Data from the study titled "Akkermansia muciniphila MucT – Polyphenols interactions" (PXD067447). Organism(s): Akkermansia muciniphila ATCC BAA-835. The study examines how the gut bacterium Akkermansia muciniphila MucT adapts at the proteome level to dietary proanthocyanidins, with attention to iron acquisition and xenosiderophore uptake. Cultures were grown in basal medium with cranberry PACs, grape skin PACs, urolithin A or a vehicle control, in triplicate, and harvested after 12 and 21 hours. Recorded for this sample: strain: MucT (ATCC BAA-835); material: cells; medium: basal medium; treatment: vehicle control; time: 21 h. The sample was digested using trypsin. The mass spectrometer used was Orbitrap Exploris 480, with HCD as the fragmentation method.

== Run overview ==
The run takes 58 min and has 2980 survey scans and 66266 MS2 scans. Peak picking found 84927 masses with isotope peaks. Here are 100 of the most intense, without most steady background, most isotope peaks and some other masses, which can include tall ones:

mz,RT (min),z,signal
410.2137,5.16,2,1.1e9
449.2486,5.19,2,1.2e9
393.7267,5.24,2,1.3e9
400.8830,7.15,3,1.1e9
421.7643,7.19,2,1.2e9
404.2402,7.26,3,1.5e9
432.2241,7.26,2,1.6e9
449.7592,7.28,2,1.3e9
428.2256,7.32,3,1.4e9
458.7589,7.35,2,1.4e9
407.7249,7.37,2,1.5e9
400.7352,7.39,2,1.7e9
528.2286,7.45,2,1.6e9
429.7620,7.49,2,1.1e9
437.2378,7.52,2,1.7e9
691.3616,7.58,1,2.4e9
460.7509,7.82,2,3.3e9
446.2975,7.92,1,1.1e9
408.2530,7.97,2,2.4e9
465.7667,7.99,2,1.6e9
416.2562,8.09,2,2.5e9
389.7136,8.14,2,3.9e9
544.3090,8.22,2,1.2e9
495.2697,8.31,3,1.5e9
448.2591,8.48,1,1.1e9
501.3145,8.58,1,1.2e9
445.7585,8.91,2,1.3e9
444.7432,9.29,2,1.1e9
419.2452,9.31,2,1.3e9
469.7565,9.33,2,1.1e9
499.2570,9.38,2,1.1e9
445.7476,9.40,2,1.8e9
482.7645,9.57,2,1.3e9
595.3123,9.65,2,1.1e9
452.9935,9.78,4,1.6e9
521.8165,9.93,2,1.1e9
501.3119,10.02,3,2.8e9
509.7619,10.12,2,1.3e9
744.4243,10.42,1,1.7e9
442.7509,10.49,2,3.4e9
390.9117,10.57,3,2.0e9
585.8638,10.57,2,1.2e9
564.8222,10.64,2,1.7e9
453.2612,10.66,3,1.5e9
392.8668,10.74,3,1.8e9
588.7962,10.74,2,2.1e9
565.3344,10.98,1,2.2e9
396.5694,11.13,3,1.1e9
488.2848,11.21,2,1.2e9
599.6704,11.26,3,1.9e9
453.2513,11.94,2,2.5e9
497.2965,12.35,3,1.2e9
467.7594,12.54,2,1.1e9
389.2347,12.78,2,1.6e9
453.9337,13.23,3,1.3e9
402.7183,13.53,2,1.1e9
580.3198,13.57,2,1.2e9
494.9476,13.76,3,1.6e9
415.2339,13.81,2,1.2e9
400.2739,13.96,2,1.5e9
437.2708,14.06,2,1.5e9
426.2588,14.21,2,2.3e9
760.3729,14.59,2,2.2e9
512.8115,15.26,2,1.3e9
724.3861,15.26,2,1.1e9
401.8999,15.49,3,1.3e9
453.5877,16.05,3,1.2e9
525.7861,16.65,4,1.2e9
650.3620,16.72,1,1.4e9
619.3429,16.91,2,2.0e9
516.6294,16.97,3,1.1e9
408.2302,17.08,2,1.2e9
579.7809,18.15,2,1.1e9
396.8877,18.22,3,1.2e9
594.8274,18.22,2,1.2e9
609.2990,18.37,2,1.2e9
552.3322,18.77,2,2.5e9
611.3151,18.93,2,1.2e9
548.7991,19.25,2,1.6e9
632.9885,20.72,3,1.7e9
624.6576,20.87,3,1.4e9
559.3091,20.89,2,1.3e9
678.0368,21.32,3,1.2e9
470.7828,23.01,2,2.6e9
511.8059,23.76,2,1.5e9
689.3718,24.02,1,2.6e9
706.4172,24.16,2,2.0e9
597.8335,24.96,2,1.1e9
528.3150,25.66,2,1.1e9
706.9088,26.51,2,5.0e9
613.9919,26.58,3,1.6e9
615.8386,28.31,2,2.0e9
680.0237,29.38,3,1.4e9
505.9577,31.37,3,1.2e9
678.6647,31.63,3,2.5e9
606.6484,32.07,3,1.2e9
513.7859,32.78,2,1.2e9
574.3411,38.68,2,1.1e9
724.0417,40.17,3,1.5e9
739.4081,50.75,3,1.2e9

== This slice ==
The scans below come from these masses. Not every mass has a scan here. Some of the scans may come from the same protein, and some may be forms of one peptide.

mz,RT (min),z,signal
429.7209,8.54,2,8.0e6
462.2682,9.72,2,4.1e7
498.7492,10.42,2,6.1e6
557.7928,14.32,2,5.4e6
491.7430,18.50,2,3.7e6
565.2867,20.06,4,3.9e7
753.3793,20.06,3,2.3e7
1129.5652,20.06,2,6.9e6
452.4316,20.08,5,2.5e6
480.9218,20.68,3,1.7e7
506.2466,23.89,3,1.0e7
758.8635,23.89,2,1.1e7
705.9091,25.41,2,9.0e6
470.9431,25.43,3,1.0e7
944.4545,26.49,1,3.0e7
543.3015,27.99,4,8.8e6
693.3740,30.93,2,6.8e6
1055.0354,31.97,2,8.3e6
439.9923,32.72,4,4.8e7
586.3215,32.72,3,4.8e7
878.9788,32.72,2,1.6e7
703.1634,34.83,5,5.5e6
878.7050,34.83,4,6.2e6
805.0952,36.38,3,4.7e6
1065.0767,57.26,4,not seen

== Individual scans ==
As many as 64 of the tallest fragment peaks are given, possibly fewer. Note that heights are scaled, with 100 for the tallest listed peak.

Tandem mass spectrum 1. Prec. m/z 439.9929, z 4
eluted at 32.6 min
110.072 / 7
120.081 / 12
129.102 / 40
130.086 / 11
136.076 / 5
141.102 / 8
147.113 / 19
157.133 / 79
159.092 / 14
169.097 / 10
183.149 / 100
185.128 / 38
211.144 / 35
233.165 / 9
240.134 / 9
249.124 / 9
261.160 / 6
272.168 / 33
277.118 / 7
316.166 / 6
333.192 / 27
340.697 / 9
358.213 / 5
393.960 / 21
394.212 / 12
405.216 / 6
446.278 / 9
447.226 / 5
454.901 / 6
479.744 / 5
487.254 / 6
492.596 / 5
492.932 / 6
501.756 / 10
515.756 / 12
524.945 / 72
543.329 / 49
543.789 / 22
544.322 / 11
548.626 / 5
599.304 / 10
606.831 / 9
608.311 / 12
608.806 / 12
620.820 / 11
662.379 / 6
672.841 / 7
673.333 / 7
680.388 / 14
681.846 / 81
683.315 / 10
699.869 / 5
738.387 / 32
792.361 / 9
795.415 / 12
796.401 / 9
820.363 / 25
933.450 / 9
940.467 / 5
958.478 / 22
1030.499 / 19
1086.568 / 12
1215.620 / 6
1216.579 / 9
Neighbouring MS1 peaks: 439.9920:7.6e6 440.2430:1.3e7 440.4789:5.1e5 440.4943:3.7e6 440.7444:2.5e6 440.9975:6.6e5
Matches: {"LAPIFEKYDHPLWK": 0.99}
Source protein: Glycosyl hydrolase family 109 protein 1 (Amuc_0017, B2UL75)
Matched peaks: 110.072 immonium H, 120.081 immonium F, 129.102 y1-H2O, 130.086 y1-NH3, 136.076 immonium Y, 141.102 int(AP-CO), 147.113 y1, 157.133 a2, 159.092 immonium W, 169.097 int(AP), 183.149 int(PI-CO), 185.128 b2, 211.144 int(PI), 233.165 int(IF-CO), 249.124 int(FE-CO), 261.160 int(IF), 272.168 y4++, 277.118 int(FE), 316.166 y2-NH3, 333.192 y2, 340.697 y5++, 358.213 int(PIF), 393.960 y12++++, 394.212 y12++++ M+1, 405.216 int(FEK), 446.278 y3, 454.901 y10+++, 479.744 y7++, 487.254 int(PIFE), 492.596 y11+++, 492.932 y11+++ M+1, 524.945 y12+++, 543.329 y4, 543.789 y8++, 548.626 y13+++, 599.304 b10-NH3++, 608.311 y9++, 672.841 y10-H2O++, 673.333 y10-NH3++, 680.388 y5, 681.846 y10++, 738.387 y11++, 795.415 y6, 940.467 y7-H2O, 958.478 y7, 1086.568 y8, 1215.620 y9

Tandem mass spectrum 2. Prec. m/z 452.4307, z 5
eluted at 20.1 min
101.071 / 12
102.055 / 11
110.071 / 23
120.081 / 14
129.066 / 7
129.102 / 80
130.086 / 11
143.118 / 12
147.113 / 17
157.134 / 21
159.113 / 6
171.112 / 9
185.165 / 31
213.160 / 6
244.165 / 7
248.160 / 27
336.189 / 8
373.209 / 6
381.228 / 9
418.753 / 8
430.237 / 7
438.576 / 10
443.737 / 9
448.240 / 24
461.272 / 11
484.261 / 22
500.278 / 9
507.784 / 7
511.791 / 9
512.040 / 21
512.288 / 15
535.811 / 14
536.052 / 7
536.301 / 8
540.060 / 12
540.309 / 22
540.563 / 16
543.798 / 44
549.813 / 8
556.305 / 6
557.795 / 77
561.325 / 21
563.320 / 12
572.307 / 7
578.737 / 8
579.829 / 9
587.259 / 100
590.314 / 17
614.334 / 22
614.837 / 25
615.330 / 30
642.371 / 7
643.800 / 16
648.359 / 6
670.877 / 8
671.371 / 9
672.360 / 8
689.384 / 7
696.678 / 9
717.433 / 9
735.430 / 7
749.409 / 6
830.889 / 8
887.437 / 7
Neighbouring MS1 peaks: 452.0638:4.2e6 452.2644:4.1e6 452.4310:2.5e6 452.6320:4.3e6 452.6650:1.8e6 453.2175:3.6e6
Matches: {"VAGEKLGNGNYHEWIEGKEK": 0.90}
Source protein: Glycosyl hydrolase family 109 protein 1 (Amuc_0017, B2UL75)
Matched peaks: 102.055 immonium E, 110.071 immonium H, 129.102 y1-H2O, 130.086 y1-NH3, 143.118 a2, 147.113 y1, 171.112 b2, 461.272 y4, 572.307 y5-H2O, 590.314 y5, 696.678 y18+++, 830.889 y14++, 887.437 y15++

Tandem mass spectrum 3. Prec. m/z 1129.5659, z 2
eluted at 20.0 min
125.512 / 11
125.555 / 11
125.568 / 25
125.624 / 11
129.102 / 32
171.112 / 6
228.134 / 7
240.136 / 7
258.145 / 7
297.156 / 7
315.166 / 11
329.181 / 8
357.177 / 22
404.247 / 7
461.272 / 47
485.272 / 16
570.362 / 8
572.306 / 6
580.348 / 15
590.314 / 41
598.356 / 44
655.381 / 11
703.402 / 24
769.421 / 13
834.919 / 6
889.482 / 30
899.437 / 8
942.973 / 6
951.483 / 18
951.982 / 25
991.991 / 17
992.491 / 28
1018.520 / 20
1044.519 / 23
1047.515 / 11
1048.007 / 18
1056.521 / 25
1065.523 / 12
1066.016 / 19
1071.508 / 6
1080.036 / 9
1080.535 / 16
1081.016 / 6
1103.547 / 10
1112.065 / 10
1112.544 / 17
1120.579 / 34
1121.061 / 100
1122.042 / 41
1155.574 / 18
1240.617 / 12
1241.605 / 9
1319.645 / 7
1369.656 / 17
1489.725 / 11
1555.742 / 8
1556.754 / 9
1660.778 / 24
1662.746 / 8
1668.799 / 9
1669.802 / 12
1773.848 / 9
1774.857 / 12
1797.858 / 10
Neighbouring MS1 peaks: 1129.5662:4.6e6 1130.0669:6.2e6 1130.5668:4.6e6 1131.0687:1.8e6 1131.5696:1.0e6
Same neutral mass as scan 2, in a different charge state and at about the same time. Shared peaks include that scan's b2, y4 and y5.
Matches: {"VAGEKLGNGNYHEWIEGKEK": 0.99}
Source protein: Glycosyl hydrolase family 109 protein 1 (Amuc_0017, B2UL75)
Matched peaks: 129.102 y1-H2O, 171.112 b2, 228.134 b3, 258.145 y2-H2O, 297.156 int(GEK-H2O), 315.166 int(GEK), 329.181 a4, 357.177 b4, 404.247 y3, 461.272 y4, 485.272 b5, 570.362 a6, 572.306 y5-H2O, 580.348 b6-H2O, 590.314 y5, 598.356 b6, 655.381 b7, 703.402 y6, 769.421 b8, 834.919 b15++, 889.482 y7, 899.437 b16++, 942.973 y16-NH3++, 951.483 y16++, 951.982 y16++ M+1, 991.991 b18++, 992.491 b18++ M+1, 1018.520 y8, 1044.519 y18++, 1047.515 b19-H2O++, 1048.007 b19-NH3++, 1056.521 b19++, 1071.508 y19-NH3++, 1080.036 y19++, 1080.535 y19++ M+1, 1103.547 b11, 1120.579 parent-H2O++, 1121.061 parent-NH3++, 1155.574 y9, 1240.617 b12, 1369.656 b13, 1489.725 y12, 1555.742 b14, 1556.754 b14 M+1, 1660.778 y14, 1668.799 b15, 1669.802 b15 M+1, 1773.848 y15, 1774.857 y15 M+1, 1797.858 b16

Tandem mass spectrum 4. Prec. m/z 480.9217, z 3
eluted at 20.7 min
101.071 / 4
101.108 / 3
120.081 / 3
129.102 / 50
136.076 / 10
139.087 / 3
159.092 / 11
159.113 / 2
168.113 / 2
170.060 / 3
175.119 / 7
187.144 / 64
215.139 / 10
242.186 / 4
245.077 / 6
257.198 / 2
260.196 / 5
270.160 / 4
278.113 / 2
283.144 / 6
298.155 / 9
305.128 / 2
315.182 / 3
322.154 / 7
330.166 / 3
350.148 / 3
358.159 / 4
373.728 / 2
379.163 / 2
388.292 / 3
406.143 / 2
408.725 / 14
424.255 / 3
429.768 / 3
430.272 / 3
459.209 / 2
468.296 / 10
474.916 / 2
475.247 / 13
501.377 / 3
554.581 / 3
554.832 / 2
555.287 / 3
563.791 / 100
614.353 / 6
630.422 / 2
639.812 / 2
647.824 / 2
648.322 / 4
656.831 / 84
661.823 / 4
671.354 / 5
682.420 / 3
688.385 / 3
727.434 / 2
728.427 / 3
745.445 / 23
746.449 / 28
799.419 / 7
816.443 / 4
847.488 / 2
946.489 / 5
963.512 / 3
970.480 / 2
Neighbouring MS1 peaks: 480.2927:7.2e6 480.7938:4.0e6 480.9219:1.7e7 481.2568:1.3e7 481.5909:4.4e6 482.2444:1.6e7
Matches: {"KWYFGAGGSVGRR": 0.99}
Source protein: YD repeat protein (Amuc_2152, B2UPT2)
Matched peaks: 101.108 a1, 120.081 immonium F, 136.076 immonium Y, 159.092 immonium W, 175.119 y1, 298.155 b2-NH3, 315.182 b2, 322.154 int(WY-CO), 350.148 int(WY), 408.725 y9++, 474.916 parent-H2O+++, 475.247 parent-NH3+++, 563.791 y11++, 647.824 y12-H2O++, 648.322 y12-NH3++, 656.831 y12++, 671.354 y7-NH3, 688.385 y7, 799.419 y9-NH3, 816.443 y9, 946.489 y10-NH3, 963.512 y10

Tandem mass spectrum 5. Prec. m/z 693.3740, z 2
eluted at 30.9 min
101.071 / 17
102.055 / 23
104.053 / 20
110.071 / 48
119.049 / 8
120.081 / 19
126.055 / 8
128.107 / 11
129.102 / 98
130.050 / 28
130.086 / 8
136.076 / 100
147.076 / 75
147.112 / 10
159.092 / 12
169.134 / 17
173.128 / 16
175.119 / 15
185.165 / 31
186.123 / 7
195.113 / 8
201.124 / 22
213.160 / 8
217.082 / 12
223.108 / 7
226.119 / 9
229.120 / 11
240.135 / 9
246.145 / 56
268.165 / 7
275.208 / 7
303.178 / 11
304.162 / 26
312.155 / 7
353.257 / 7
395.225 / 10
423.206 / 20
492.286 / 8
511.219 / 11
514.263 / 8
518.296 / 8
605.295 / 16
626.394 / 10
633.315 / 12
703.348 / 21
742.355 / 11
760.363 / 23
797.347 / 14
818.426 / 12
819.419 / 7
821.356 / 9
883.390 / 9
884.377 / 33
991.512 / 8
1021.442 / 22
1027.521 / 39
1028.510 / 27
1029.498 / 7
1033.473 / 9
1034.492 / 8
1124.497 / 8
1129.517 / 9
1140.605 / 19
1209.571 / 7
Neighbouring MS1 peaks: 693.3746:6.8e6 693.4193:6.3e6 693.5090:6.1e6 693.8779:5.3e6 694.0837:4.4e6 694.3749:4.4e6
Matches: {"GDWKTTAPLGIVQ": 0.90}
Source protein: Glycosyl hydrolase family 109 protein 1 (Amuc_0017, B2UL75)
Matched peaks: 101.071 immonium Q, 130.050 y1-NH3, 147.076 y1, 159.092 immonium W, 229.120 y2-NH3, 246.145 y2, 268.165 int(PLG), 514.263 b10++, 626.394 y6, 742.355 b7-H2O, 760.363 b7, 1027.521 b10, 1140.605 b11

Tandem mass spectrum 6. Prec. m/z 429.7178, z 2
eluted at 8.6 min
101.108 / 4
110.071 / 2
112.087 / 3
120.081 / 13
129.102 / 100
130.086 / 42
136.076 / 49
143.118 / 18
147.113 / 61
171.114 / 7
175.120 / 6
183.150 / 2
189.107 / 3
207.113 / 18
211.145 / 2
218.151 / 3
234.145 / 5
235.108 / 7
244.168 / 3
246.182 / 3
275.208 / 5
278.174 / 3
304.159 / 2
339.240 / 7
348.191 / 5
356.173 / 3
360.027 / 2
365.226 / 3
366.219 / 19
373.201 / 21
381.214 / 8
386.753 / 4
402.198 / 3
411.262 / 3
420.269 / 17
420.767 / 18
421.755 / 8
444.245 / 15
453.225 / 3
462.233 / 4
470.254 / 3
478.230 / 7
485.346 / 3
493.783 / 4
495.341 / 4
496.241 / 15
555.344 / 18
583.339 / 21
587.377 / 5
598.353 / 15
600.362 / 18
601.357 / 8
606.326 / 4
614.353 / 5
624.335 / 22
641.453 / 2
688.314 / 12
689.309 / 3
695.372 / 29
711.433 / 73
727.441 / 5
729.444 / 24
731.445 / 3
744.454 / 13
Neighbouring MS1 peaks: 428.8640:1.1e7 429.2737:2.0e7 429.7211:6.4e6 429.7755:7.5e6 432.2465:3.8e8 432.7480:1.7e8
Matches: {"YAKDFSK": 0.90}
Source protein: YD repeat protein (Amuc_2152, B2UPT2)
Matched peaks: 101.108 immonium K, 120.081 immonium F, 129.102 y1-H2O, 130.086 y1-NH3, 136.076 immonium Y, 147.113 y1, 207.113 a2, 234.145 y2, 235.108 b2, 304.159 y5-NH3++, 348.191 y6++, 381.214 y3, 462.233 int(AKDF), 478.230 b4, 496.241 y4, 606.326 y5-H2O, 624.335 y5, 695.372 y6

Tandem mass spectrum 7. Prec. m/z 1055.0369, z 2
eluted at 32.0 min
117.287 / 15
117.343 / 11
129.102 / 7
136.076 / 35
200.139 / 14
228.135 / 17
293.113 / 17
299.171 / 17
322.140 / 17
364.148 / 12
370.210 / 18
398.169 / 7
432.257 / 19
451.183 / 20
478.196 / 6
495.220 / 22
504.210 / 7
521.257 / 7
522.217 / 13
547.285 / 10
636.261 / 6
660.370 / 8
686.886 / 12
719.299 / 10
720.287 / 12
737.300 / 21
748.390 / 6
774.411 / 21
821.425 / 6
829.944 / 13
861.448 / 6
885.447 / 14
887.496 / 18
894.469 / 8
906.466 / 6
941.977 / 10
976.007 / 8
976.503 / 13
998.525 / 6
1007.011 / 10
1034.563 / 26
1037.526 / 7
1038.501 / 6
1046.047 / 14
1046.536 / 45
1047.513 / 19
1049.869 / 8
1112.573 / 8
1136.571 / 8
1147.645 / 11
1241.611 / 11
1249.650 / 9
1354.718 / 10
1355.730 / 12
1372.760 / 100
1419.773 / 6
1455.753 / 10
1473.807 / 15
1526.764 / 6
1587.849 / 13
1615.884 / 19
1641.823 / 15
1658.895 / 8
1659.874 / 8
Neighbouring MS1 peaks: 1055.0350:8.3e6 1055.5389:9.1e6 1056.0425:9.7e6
Matches: {"SAYEANTPQLFLNIDREK": 0.99}
Source protein: Transporter, hydrophobe/amphiphile efflux-1 (HAE1) family (Amuc_2030, B2UP69)
Matched peaks: 129.102 y1-H2O, 136.076 immonium Y, 200.139 int(LN-CO), 228.135 int(LN), 293.113 int(YE), 322.140 b3, 364.148 int(AYE), 432.257 y3, 451.183 b4, 478.196 int(YEAN), 504.210 b5-H2O, 522.217 b5, 547.285 y4, 636.261 b6, 660.370 y5, 686.886 y11++, 719.299 b7-H2O, 720.287 b7-NH3, 774.411 y6, 821.425 y14-NH3++, 829.944 y14++, 887.496 y7, 894.469 y15++, 976.007 y16++, 976.503 y16++ M+1, 1034.563 y8, 1147.645 y9, 1355.730 y11-NH3, 1372.760 y11, 1473.807 y12, 1587.849 y13, 1658.895 y14

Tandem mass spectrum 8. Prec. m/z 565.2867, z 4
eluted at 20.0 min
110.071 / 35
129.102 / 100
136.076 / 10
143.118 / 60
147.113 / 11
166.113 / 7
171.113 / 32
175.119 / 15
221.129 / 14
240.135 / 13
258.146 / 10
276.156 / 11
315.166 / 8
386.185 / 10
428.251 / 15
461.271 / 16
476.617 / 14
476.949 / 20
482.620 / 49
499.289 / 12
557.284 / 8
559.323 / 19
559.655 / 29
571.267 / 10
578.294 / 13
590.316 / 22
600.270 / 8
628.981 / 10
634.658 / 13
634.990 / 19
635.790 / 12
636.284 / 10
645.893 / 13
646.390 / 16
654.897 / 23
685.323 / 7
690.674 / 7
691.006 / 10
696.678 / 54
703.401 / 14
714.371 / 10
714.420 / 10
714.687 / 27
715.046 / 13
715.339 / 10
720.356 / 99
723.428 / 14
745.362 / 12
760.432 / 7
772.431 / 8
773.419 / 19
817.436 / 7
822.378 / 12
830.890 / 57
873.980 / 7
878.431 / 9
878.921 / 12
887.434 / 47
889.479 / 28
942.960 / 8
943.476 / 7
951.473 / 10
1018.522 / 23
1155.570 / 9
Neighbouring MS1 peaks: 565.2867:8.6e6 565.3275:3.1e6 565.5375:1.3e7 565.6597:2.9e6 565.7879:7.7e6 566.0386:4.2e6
Same neutral mass as scan 3, in a different charge state and at about the same time. Shared peaks include that scan's b2, y4, y5, y6, y7, y8 and y16++.
Matches: {"VAGEKLGNGNYHEWIEGKEK": 0.99}
Source protein: Glycosyl hydrolase family 109 protein 1 (Amuc_0017, B2UL75)
Matched peaks: 110.071 immonium H, 129.102 y1-H2O, 136.076 immonium Y, 143.118 a2, 147.113 y1, 171.113 b2, 258.146 y2-H2O, 276.156 y2, 315.166 int(GEK), 428.251 int(GEKL), 461.271 y4, 578.294 y9++, 590.316 y5, 634.658 y16+++, 634.990 y16+++ M+1, 685.323 b13++, 696.678 y18+++, 703.401 y6, 720.356 y19+++, 745.362 y12++, 822.378 y14-NH3++, 830.890 y14++, 878.431 y15-H2O++, 878.921 y15-NH3++, 887.434 y15++, 889.479 y7, 942.960 y16-NH3++, 951.473 y16++, 1018.522 y8

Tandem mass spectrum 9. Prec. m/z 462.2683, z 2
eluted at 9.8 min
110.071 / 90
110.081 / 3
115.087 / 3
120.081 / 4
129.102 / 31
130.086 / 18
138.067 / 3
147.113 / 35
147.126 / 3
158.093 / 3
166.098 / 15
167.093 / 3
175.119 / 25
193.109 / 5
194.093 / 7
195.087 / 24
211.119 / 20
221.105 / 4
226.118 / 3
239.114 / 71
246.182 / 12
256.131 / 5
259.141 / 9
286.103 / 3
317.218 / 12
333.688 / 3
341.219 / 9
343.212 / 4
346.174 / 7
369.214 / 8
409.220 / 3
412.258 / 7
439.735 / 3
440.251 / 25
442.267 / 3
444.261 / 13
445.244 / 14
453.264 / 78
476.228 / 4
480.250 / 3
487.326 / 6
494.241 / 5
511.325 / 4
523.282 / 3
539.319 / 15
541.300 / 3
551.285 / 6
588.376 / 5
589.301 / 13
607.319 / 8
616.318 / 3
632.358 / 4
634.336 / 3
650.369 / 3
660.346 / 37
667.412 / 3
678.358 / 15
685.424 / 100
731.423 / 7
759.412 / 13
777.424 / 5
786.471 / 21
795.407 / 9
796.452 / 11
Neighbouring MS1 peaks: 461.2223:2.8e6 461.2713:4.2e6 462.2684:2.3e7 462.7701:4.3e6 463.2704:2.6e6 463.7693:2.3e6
Matches: {"HTPTGIAVK": 0.99}
Source protein: Peptide chain release factor (Amuc_1739, B2UMK1)
Matched peaks: 110.071 immonium H, 129.102 y1-H2O, 130.086 y1-NH3, 147.113 y1, 211.119 a2, 221.105 b2-H2O, 239.114 b2, 246.182 y2, 256.131 int(PTG), 317.218 y3, 341.219 int(GIAV), 343.212 y7++, 369.214 int(PTGI), 440.251 int(PTGIA), 453.264 parent-H2O++, 476.228 b5-H2O, 487.326 y5, 494.241 b5, 539.319 int(PTGIAV), 588.376 y6, 607.319 b6, 660.346 b7-H2O, 667.412 y7-H2O, 678.358 b7, 685.424 y7, 759.412 b8-H2O, 777.424 b8, 786.471 y8

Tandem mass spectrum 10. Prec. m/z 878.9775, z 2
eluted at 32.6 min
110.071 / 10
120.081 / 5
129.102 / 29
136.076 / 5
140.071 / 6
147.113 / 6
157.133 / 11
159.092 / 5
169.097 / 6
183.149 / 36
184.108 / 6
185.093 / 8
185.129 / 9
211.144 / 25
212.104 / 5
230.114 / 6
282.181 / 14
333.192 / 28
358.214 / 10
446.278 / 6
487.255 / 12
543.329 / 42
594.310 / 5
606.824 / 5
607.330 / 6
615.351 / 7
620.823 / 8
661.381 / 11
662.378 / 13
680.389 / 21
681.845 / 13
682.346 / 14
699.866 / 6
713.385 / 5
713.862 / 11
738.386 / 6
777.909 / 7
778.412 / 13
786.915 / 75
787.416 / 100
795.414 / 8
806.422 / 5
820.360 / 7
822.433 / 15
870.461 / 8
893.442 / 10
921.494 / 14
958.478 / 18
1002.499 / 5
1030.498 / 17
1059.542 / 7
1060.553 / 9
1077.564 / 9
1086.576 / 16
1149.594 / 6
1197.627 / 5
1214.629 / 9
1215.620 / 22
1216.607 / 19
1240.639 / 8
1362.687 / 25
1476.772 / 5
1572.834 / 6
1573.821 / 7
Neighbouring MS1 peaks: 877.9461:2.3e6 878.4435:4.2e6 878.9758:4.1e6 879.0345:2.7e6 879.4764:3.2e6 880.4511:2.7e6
Same neutral mass as scan 1, at another charge and at about the same time. The peaks in common include that scan's y4, y5, y6, y7, y8, y9, y10++ and y11++.
Matches: {"LAPIFEKYDHPLWK": 0.99}
Source protein: Glycosyl hydrolase family 109 protein 1 (Amuc_0017, B2UL75)
Matched peaks: 110.071 immonium H, 120.081 immonium F, 129.102 y1-H2O, 136.076 immonium Y, 147.113 y1, 157.133 a2, 159.092 immonium W, 169.097 int(AP), 183.149 int(PI-CO), 185.129 b2, 211.144 int(PI), 282.181 b3, 333.192 y2, 358.214 int(PIF), 446.278 y3, 487.255 int(PIFE), 543.329 y4, 615.351 int(PIFEK), 680.389 y5, 681.845 y10++, 682.346 y10++ M+1, 738.386 y11++, 777.909 y12-H2O++, 778.412 int(PIFEKY), 786.915 y12++, 787.416 y12++ M+1, 795.414 y6, 822.433 y13++, 870.461 parent-NH3++, 958.478 y7, 1059.542 b9-H2O, 1060.553 b9-H2O M+1, 1077.564 b9, 1086.576 y8, 1214.629 b10, 1215.620 y9, 1362.687 y10, 1572.834 y12

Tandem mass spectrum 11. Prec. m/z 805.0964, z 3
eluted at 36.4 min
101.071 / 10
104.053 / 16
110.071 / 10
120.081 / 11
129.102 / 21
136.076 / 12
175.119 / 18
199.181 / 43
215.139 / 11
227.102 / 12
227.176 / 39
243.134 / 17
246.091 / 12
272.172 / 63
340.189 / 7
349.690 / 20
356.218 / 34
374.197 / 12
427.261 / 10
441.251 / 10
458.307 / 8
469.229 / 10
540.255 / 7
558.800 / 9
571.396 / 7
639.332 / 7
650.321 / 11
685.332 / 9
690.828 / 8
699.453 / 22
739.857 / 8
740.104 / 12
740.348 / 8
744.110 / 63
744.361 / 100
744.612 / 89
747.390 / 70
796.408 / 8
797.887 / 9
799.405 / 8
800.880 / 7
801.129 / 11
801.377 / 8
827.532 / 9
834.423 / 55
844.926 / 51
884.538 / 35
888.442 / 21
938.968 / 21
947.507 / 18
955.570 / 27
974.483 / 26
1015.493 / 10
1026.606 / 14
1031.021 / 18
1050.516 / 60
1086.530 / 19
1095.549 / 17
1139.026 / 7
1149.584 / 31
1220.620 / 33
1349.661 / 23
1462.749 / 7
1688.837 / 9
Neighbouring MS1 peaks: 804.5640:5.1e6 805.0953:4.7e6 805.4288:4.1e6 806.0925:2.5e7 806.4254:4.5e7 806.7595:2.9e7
Matches: {"MTDPERTIAAQATAAGQGAIAVIR picked at isotope +1": 0.90}
Source protein: tRNA modification GTPase MnmE (mnmE, B2UPK5)
Matched peaks: 101.071 immonium Q, 104.053 immonium M, 175.119 y1, 458.307 y4, 571.396 y5, 685.332 b13-NH3++, 699.453 y7, 884.538 y9, 955.570 y10, 1015.493 b9, 1026.606 y11, 1086.530 b10

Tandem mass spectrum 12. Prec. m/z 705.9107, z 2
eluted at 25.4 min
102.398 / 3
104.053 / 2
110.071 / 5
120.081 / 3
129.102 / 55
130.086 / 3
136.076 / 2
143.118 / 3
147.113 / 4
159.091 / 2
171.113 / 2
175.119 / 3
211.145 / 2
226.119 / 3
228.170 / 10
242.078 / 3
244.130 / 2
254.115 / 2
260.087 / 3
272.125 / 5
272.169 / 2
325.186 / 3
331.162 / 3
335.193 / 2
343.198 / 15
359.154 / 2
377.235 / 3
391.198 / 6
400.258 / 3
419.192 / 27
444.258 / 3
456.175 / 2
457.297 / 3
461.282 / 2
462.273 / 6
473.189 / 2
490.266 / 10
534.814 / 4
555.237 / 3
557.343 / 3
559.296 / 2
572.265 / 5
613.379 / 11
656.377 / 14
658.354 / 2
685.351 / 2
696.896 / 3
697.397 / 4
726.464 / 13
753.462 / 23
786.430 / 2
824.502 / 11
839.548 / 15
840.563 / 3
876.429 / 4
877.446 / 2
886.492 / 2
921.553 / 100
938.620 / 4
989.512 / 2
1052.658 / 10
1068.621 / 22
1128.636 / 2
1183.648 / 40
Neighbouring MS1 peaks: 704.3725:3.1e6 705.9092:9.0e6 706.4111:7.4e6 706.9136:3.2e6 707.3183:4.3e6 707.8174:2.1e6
Matches: {"VKDFPAPVLTAPR": 0.99}
Source protein: tRNA modification GTPase MnmE (mnmE, B2UPK5)
Matched peaks: 120.081 immonium F, 175.119 y1, 211.145 b2-NH3, 228.170 b2, 244.130 int(KD), 272.169 y2, 325.186 b3-H2O, 343.198 b3, 377.235 y7++, 391.198 int(KDF), 444.258 y4, 461.282 y9++, 462.273 a4, 490.266 b4, 534.814 b10++, 557.343 y5, 656.377 y12++, 658.354 b6, 696.896 parent-H2O++, 697.397 parent-NH3++, 753.462 y7, 824.502 y8, 921.553 y9, 1068.621 b10, 1183.648 y11
Probably co-isolated: DSGVNVIIGVRPGK (2+), giving 147.113 y1, 260.087 b3, 359.154 b4, 572.265 b6, 613.379 y6, 685.351 b7, 726.464 y7, 839.548 y8, 938.620 y9, 1052.658 y10

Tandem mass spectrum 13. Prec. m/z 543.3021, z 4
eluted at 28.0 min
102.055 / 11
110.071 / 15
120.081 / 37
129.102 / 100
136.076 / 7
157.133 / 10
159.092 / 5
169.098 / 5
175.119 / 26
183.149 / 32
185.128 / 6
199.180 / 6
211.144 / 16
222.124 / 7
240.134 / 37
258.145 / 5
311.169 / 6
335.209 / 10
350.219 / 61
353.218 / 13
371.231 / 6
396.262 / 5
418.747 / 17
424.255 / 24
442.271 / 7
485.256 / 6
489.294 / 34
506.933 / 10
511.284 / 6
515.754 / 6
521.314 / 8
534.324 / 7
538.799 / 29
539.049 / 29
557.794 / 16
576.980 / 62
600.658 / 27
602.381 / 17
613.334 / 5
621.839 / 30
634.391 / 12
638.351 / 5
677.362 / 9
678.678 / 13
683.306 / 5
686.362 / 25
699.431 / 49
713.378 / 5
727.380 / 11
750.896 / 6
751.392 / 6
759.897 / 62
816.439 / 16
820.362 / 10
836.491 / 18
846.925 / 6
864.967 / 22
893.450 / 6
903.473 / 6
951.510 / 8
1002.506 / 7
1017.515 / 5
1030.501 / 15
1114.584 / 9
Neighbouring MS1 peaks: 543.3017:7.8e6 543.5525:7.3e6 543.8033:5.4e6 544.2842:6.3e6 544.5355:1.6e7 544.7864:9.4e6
Matches: {"EKLAPIFEKYDHPLWKR": 0.99}
Source protein: Glycosyl hydrolase family 109 protein 1 (Amuc_0017, B2UL75)
Matched peaks: 102.055 a1, 110.071 immonium H, 120.081 immonium F, 136.076 immonium Y, 157.133 int(LA-CO), 159.092 immonium W, 169.098 int(AP), 175.119 y1, 183.149 int(PI-CO), 185.128 int(LA), 211.144 int(PI), 240.134 b2-H2O, 258.145 b2, 350.219 y5++, 353.218 b3-H2O, 371.231 b3, 418.747 y6++, 424.255 b4-H2O, 442.271 b4, 489.294 y3, 506.933 y11+++, 521.314 b5-H2O, 538.799 parent-H2O++++, 539.049 parent-NH3++++, 557.794 y8++, 576.980 y13+++, 600.658 y14+++, 602.381 y4, 613.334 y9-NH3++, 621.839 y9++, 634.391 b6-H2O, 638.351 y15+++, 677.362 y10-H2O++, 686.362 y10++, 699.431 y5, 727.380 b12-H2O++, 750.896 y11-H2O++, 751.392 y11-H2O++ M+1, 759.897 y11++, 816.439 y12++, 836.491 y6, 864.967 y13++, 951.510 y7, 1114.584 y8

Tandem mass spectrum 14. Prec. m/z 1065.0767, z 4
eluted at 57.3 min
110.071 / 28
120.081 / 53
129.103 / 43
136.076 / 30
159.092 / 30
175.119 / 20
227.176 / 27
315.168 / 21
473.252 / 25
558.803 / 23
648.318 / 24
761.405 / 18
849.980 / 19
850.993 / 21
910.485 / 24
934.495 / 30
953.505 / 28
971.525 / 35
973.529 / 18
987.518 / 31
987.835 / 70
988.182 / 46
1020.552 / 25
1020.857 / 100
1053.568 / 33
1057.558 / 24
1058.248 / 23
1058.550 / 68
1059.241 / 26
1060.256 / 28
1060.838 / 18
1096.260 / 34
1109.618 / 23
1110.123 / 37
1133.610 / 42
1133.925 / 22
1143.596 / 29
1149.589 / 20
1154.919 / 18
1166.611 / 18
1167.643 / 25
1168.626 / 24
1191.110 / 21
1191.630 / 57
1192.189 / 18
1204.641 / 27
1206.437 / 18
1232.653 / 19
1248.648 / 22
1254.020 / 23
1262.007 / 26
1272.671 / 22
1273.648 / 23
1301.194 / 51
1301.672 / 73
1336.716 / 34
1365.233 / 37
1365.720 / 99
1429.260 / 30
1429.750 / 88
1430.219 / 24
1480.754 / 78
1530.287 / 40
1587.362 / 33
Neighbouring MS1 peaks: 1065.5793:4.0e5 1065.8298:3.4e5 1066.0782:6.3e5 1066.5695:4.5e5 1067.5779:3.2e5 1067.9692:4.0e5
Matches: no confident match

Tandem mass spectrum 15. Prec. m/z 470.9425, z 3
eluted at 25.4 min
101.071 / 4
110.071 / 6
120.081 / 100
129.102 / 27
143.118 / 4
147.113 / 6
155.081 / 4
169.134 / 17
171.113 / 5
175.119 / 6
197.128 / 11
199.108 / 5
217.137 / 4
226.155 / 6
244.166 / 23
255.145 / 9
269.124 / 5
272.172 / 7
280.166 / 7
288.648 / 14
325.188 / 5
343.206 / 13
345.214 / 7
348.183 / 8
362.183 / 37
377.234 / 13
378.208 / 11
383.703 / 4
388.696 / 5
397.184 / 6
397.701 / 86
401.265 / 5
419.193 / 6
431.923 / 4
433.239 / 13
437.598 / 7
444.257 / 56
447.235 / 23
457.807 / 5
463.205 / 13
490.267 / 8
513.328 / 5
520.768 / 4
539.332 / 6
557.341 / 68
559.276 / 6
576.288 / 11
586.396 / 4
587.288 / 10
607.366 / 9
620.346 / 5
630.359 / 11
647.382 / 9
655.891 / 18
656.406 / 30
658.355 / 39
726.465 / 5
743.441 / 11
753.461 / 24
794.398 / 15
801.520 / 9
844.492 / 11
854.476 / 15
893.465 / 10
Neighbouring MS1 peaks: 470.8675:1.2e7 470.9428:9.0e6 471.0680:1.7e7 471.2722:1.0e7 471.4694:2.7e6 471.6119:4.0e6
The same neutral mass as scan 12, at another charge and at about the same time. Shared peaks include scan 12's b4, b6, y1, y2, y4, y5, y7 and y7++.
Matches: {"VKDFPAPVLTAPR": 0.99}
Source protein: tRNA modification GTPase MnmE (mnmE, B2UPK5)
Matched peaks: 120.081 immonium F, 169.134 int(PV-CO), 175.119 y1, 197.128 int(PV), 255.145 y2-NH3, 272.172 y2, 325.188 b3-H2O, 343.206 y3, 377.234 y7++, 378.208 b7++, 444.257 y4, 490.267 b4, 539.332 y5-H2O, 557.341 y5, 630.359 a6, 656.406 y6, 658.355 b6, 753.461 y7, 854.476 b8
Probably co-isolated: HTSHLFAVFPGNQISKLKTPK (5+), giving 147.113 y1, 244.166 y2, 345.214 y3, 463.205 b4, 576.288 b5, 586.396 y5, 794.398 b7, 801.520 y7, 893.465 b8

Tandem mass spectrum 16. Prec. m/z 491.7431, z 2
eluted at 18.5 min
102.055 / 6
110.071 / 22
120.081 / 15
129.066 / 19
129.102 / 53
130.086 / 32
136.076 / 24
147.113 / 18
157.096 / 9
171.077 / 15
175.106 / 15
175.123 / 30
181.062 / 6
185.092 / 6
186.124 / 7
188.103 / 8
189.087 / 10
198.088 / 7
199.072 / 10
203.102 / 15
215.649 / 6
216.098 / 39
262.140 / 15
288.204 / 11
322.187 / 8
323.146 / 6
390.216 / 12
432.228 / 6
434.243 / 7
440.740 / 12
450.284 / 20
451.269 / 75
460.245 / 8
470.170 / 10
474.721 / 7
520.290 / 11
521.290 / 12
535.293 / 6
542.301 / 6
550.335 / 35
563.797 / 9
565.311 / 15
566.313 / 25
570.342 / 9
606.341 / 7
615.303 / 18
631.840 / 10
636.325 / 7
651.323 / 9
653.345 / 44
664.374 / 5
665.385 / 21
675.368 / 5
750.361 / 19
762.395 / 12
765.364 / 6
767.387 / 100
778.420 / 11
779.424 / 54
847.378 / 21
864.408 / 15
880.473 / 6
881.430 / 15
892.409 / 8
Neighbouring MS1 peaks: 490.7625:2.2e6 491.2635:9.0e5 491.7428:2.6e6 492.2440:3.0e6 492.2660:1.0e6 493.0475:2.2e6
Matches: {"TNNCVYLR": 0.99}
Source protein: Peptide chain release factor (Amuc_1739, B2UMK1)
Matched peaks: 136.076 immonium Y, 188.103 a2, 198.088 b2-H2O, 199.072 b2-NH3, 216.098 b2, 288.204 y2, 434.243 y3-NH3, 451.269 y3, 550.335 y4, 653.345 y5, 750.361 y6-NH3, 767.387 y6, 864.408 y7-NH3, 881.430 y7

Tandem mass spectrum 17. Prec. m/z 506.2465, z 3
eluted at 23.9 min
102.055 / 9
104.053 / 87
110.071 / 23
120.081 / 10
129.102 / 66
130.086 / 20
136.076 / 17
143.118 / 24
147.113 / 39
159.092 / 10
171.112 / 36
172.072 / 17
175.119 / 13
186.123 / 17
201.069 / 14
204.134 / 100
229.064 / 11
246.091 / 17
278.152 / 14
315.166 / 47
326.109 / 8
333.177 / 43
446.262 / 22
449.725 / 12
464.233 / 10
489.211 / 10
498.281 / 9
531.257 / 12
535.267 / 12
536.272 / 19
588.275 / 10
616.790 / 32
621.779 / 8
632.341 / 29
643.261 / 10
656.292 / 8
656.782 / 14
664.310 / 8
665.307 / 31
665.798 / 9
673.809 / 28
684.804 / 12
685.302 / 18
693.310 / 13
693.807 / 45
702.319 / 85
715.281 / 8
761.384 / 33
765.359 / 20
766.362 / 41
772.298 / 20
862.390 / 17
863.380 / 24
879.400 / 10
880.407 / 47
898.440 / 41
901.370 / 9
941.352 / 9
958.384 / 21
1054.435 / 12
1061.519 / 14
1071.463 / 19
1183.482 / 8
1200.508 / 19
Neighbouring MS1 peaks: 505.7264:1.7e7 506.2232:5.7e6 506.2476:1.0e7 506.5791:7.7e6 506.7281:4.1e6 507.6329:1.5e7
Matches: {"LGNGNYHEWIEGK": 0.99}
Source protein: Glycosyl hydrolase family 109 protein 1 (Amuc_0017, B2UL75)
Matched peaks: 102.055 immonium E, 110.071 immonium H, 129.102 y1-H2O, 130.086 y1-NH3, 136.076 immonium Y, 143.118 a2, 147.113 y1, 159.092 immonium W, 171.112 b2, 172.072 int(GN), 186.123 y2-H2O, 204.134 y2, 315.166 y3-H2O, 333.177 y3, 446.262 y4, 449.725 y7++, 531.257 y8++, 588.275 y9++, 616.790 y10++, 632.341 y5, 673.809 y11++, 693.310 y12-H2O++, 693.807 y12-NH3++, 702.319 y12++, 761.384 y6, 898.440 y7, 1054.435 b9-NH3, 1071.463 b9
Probably co-isolated: MNTEAWMK (2+), giving 246.091 b2, 278.152 y2, 464.233 y3, 535.267 y4, 664.310 y5, 765.359 y6, 879.400 y7

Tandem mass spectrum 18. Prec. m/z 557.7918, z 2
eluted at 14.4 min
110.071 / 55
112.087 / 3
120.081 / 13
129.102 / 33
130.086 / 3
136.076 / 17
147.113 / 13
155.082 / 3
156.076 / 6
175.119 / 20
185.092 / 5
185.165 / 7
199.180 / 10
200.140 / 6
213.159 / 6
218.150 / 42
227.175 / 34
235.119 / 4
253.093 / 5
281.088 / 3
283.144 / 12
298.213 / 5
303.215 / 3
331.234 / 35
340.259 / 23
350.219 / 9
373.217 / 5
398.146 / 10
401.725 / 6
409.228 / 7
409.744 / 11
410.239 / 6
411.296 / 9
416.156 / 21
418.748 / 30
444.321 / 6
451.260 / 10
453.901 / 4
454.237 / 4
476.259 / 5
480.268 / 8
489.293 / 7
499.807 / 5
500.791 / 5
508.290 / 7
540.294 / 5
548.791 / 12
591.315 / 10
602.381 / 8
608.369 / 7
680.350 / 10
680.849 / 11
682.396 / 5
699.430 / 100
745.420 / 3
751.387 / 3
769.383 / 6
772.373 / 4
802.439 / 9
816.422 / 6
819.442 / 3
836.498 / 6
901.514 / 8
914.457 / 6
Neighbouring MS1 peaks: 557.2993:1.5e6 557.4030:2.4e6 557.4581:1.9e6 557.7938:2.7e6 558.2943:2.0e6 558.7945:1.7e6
Against scan 13, this peptide measures about 1055.61 Da lighter. Shared peaks include that scan's y1, y3, y4, y5, y5++ and y6++.
Matches: {"YDHPLWKR": 0.99}
Source protein: Glycosyl hydrolase family 109 protein 1 (Amuc_0017, B2UL75) (or a close relative)
Matched peaks: 110.071 immonium H, 112.087 immonium R-NH3, 136.076 immonium Y, 175.119 y1, 235.119 int(HP), 253.093 int(DH), 303.215 y2, 350.219 y5++, 398.146 b3-H2O, 410.239 y6-NH3++, 416.156 b3, 418.748 y6++, 476.259 y7++, 489.293 y3, 548.791 parent-H2O++, 602.381 y4, 699.430 y5

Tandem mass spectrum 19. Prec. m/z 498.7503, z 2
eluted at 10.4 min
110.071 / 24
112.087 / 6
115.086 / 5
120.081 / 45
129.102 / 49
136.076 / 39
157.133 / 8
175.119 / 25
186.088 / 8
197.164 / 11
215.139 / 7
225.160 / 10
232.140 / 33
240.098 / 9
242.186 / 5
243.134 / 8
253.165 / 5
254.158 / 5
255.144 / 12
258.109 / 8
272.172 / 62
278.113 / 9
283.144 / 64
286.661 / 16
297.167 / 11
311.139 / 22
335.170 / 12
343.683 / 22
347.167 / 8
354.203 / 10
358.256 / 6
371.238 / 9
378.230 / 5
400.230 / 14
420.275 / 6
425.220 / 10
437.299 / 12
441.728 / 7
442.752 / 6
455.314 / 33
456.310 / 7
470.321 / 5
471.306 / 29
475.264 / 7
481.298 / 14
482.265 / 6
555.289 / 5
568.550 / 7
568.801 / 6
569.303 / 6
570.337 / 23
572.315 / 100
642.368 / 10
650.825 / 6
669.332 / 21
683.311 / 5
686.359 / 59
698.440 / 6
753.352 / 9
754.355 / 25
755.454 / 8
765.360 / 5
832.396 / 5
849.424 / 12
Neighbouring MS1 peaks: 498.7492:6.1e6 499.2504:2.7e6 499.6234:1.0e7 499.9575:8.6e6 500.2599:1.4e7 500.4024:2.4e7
Matches: {"FYNPKDGR": 0.99}
Source protein: YD repeat protein (Amuc_2152, B2UPT2)
Matched peaks: 112.087 immonium R-NH3, 120.081 immonium F, 136.076 immonium Y, 175.119 y1, 232.140 y2, 278.113 int(YN), 283.144 a2, 286.661 y5++, 311.139 b2, 335.170 y6-NH3++, 343.683 y6++, 347.167 y3, 475.264 y4, 555.289 y5-NH3, 572.315 y5, 669.332 y6-NH3, 686.359 y6, 765.360 b6, 832.396 y7-NH3, 849.424 y7

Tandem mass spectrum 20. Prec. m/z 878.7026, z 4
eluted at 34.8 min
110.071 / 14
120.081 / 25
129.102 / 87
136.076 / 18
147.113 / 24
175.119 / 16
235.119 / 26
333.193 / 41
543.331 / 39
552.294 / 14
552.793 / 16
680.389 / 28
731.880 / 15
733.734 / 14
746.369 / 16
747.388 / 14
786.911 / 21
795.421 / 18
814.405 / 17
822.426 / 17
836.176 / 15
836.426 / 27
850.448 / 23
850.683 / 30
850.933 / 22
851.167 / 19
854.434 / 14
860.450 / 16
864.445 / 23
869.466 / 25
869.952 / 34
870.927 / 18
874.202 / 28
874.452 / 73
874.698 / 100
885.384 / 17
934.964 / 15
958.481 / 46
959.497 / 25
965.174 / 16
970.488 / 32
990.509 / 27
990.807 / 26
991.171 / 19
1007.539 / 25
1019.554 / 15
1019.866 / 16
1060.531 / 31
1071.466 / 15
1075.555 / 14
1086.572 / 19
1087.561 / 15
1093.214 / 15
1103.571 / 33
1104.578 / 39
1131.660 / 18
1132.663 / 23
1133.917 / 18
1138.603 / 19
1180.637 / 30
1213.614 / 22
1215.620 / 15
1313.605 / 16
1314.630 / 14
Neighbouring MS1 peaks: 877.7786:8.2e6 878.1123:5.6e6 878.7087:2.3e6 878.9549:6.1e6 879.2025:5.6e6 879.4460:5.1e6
Against scan 1, this peptide measures about 1754.84 Da heavier. Recurring here: scan 1's y1, y2, y4, y5, y6, y7, y8 and y9.
Matches: {"LGNGNYHEWIEGKEKLAPIFEKYDHPLWK": 0.99}
Source protein: Glycosyl hydrolase family 109 protein 1 (Amuc_0017, B2UL75)
Matched peaks: 110.071 immonium H, 120.081 immonium F, 129.102 y1-H2O, 136.076 immonium Y, 147.113 y1, 235.119 int(HP), 333.193 y2, 543.331 y4, 680.389 y5, 733.734 y18+++, 786.911 y12++, 795.421 y6, 822.426 y13++, 836.176 y27++++, 836.426 y27++++ M+1, 874.202 parent-H2O++++, 874.452 parent-NH3++++, 874.698 parent-NH3++++ M+1, 885.384 b8, 934.964 b16++, 958.481 y7, 965.174 y23+++, 970.488 b17++, 1007.539 y16++, 1060.531 b27+++, 1071.466 b9, 1075.555 b19++, 1086.572 y8, 1213.614 b21++, 1215.620 y9, 1313.605 b11

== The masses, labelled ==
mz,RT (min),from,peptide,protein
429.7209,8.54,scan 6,YAKDFSK,YD repeat protein (B2UPT2)
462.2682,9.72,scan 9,HTPTGIAVK,Peptide chain release factor (B2UMK1)
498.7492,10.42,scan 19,FYNPKDGR,YD repeat protein (B2UPT2)
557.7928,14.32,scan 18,YDHPLWKR,Amuc_0017 (or a close relative)
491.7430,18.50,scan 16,TNNCVYLR,Peptide chain release factor (B2UMK1)
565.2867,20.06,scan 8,VAGEKLGNGNYHEWIEGKEK,Amuc_0017
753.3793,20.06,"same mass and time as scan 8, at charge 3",VAGEKLGNGNYHEWIEGKEK,Amuc_0017
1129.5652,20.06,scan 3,VAGEKLGNGNYHEWIEGKEK,Amuc_0017
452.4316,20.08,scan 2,VAGEKLGNGNYHEWIEGKEK,Amuc_0017
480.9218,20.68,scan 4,KWYFGAGGSVGRR,YD repeat protein (B2UPT2)
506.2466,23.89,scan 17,LGNGNYHEWIEGK,Amuc_0017
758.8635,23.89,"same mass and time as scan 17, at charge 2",LGNGNYHEWIEGK,Amuc_0017
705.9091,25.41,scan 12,VKDFPAPVLTAPR,mnmE
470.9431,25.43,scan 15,VKDFPAPVLTAPR,mnmE
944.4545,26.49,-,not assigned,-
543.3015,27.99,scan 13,EKLAPIFEKYDHPLWKR,Amuc_0017
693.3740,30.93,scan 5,GDWKTTAPLGIVQ,Amuc_0017
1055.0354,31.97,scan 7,SAYEANTPQLFLNIDREK,"Transporter, hydrophobe/amphiphile efflux-1 (HAE1) family (B2UP69)"
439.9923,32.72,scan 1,LAPIFEKYDHPLWK,Amuc_0017
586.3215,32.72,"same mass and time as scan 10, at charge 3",LAPIFEKYDHPLWK,Amuc_0017
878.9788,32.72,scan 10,LAPIFEKYDHPLWK,Amuc_0017
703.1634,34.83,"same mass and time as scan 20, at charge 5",LGNGNYHEWIEGKEKLAPIFEKYDHPLWK,Amuc_0017
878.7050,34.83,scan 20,LGNGNYHEWIEGKEKLAPIFEKYDHPLWK,Amuc_0017
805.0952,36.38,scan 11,MTDPERTIAAQATAAGQGAIAVIR picked at isotope +1,mnmE
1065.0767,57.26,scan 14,not assigned,-

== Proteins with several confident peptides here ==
- Scans 1, 2, 3, 5, 8, 10, 13, 17, 18 and 20: 7 peptides of Glycosyl hydrolase family 109 protein 1 (Amuc_0017, B2UL75). These scans cover residues 367-401 and 469-481 of its 481 residues. 1 of the peptides could also come from a close relative.
- Scans 4, 6 and 19: 3 peptides of YD repeat protein (Amuc_2152, B2UPT2). These scans cover residues 14-26, 1700-1707 and 1803-1809 of its 1912 residues.
- Scans 9 and 16: 2 peptides of Peptide chain release factor (Amuc_1739, B2UMK1). These scans cover residues 42-58 of its 120 residues.
- Scans 11, 12 and 15: 2 peptides of tRNA modification GTPase MnmE (mnmE, B2UPK5). These scans cover residues 1-24 and 314-326 of its 449 residues.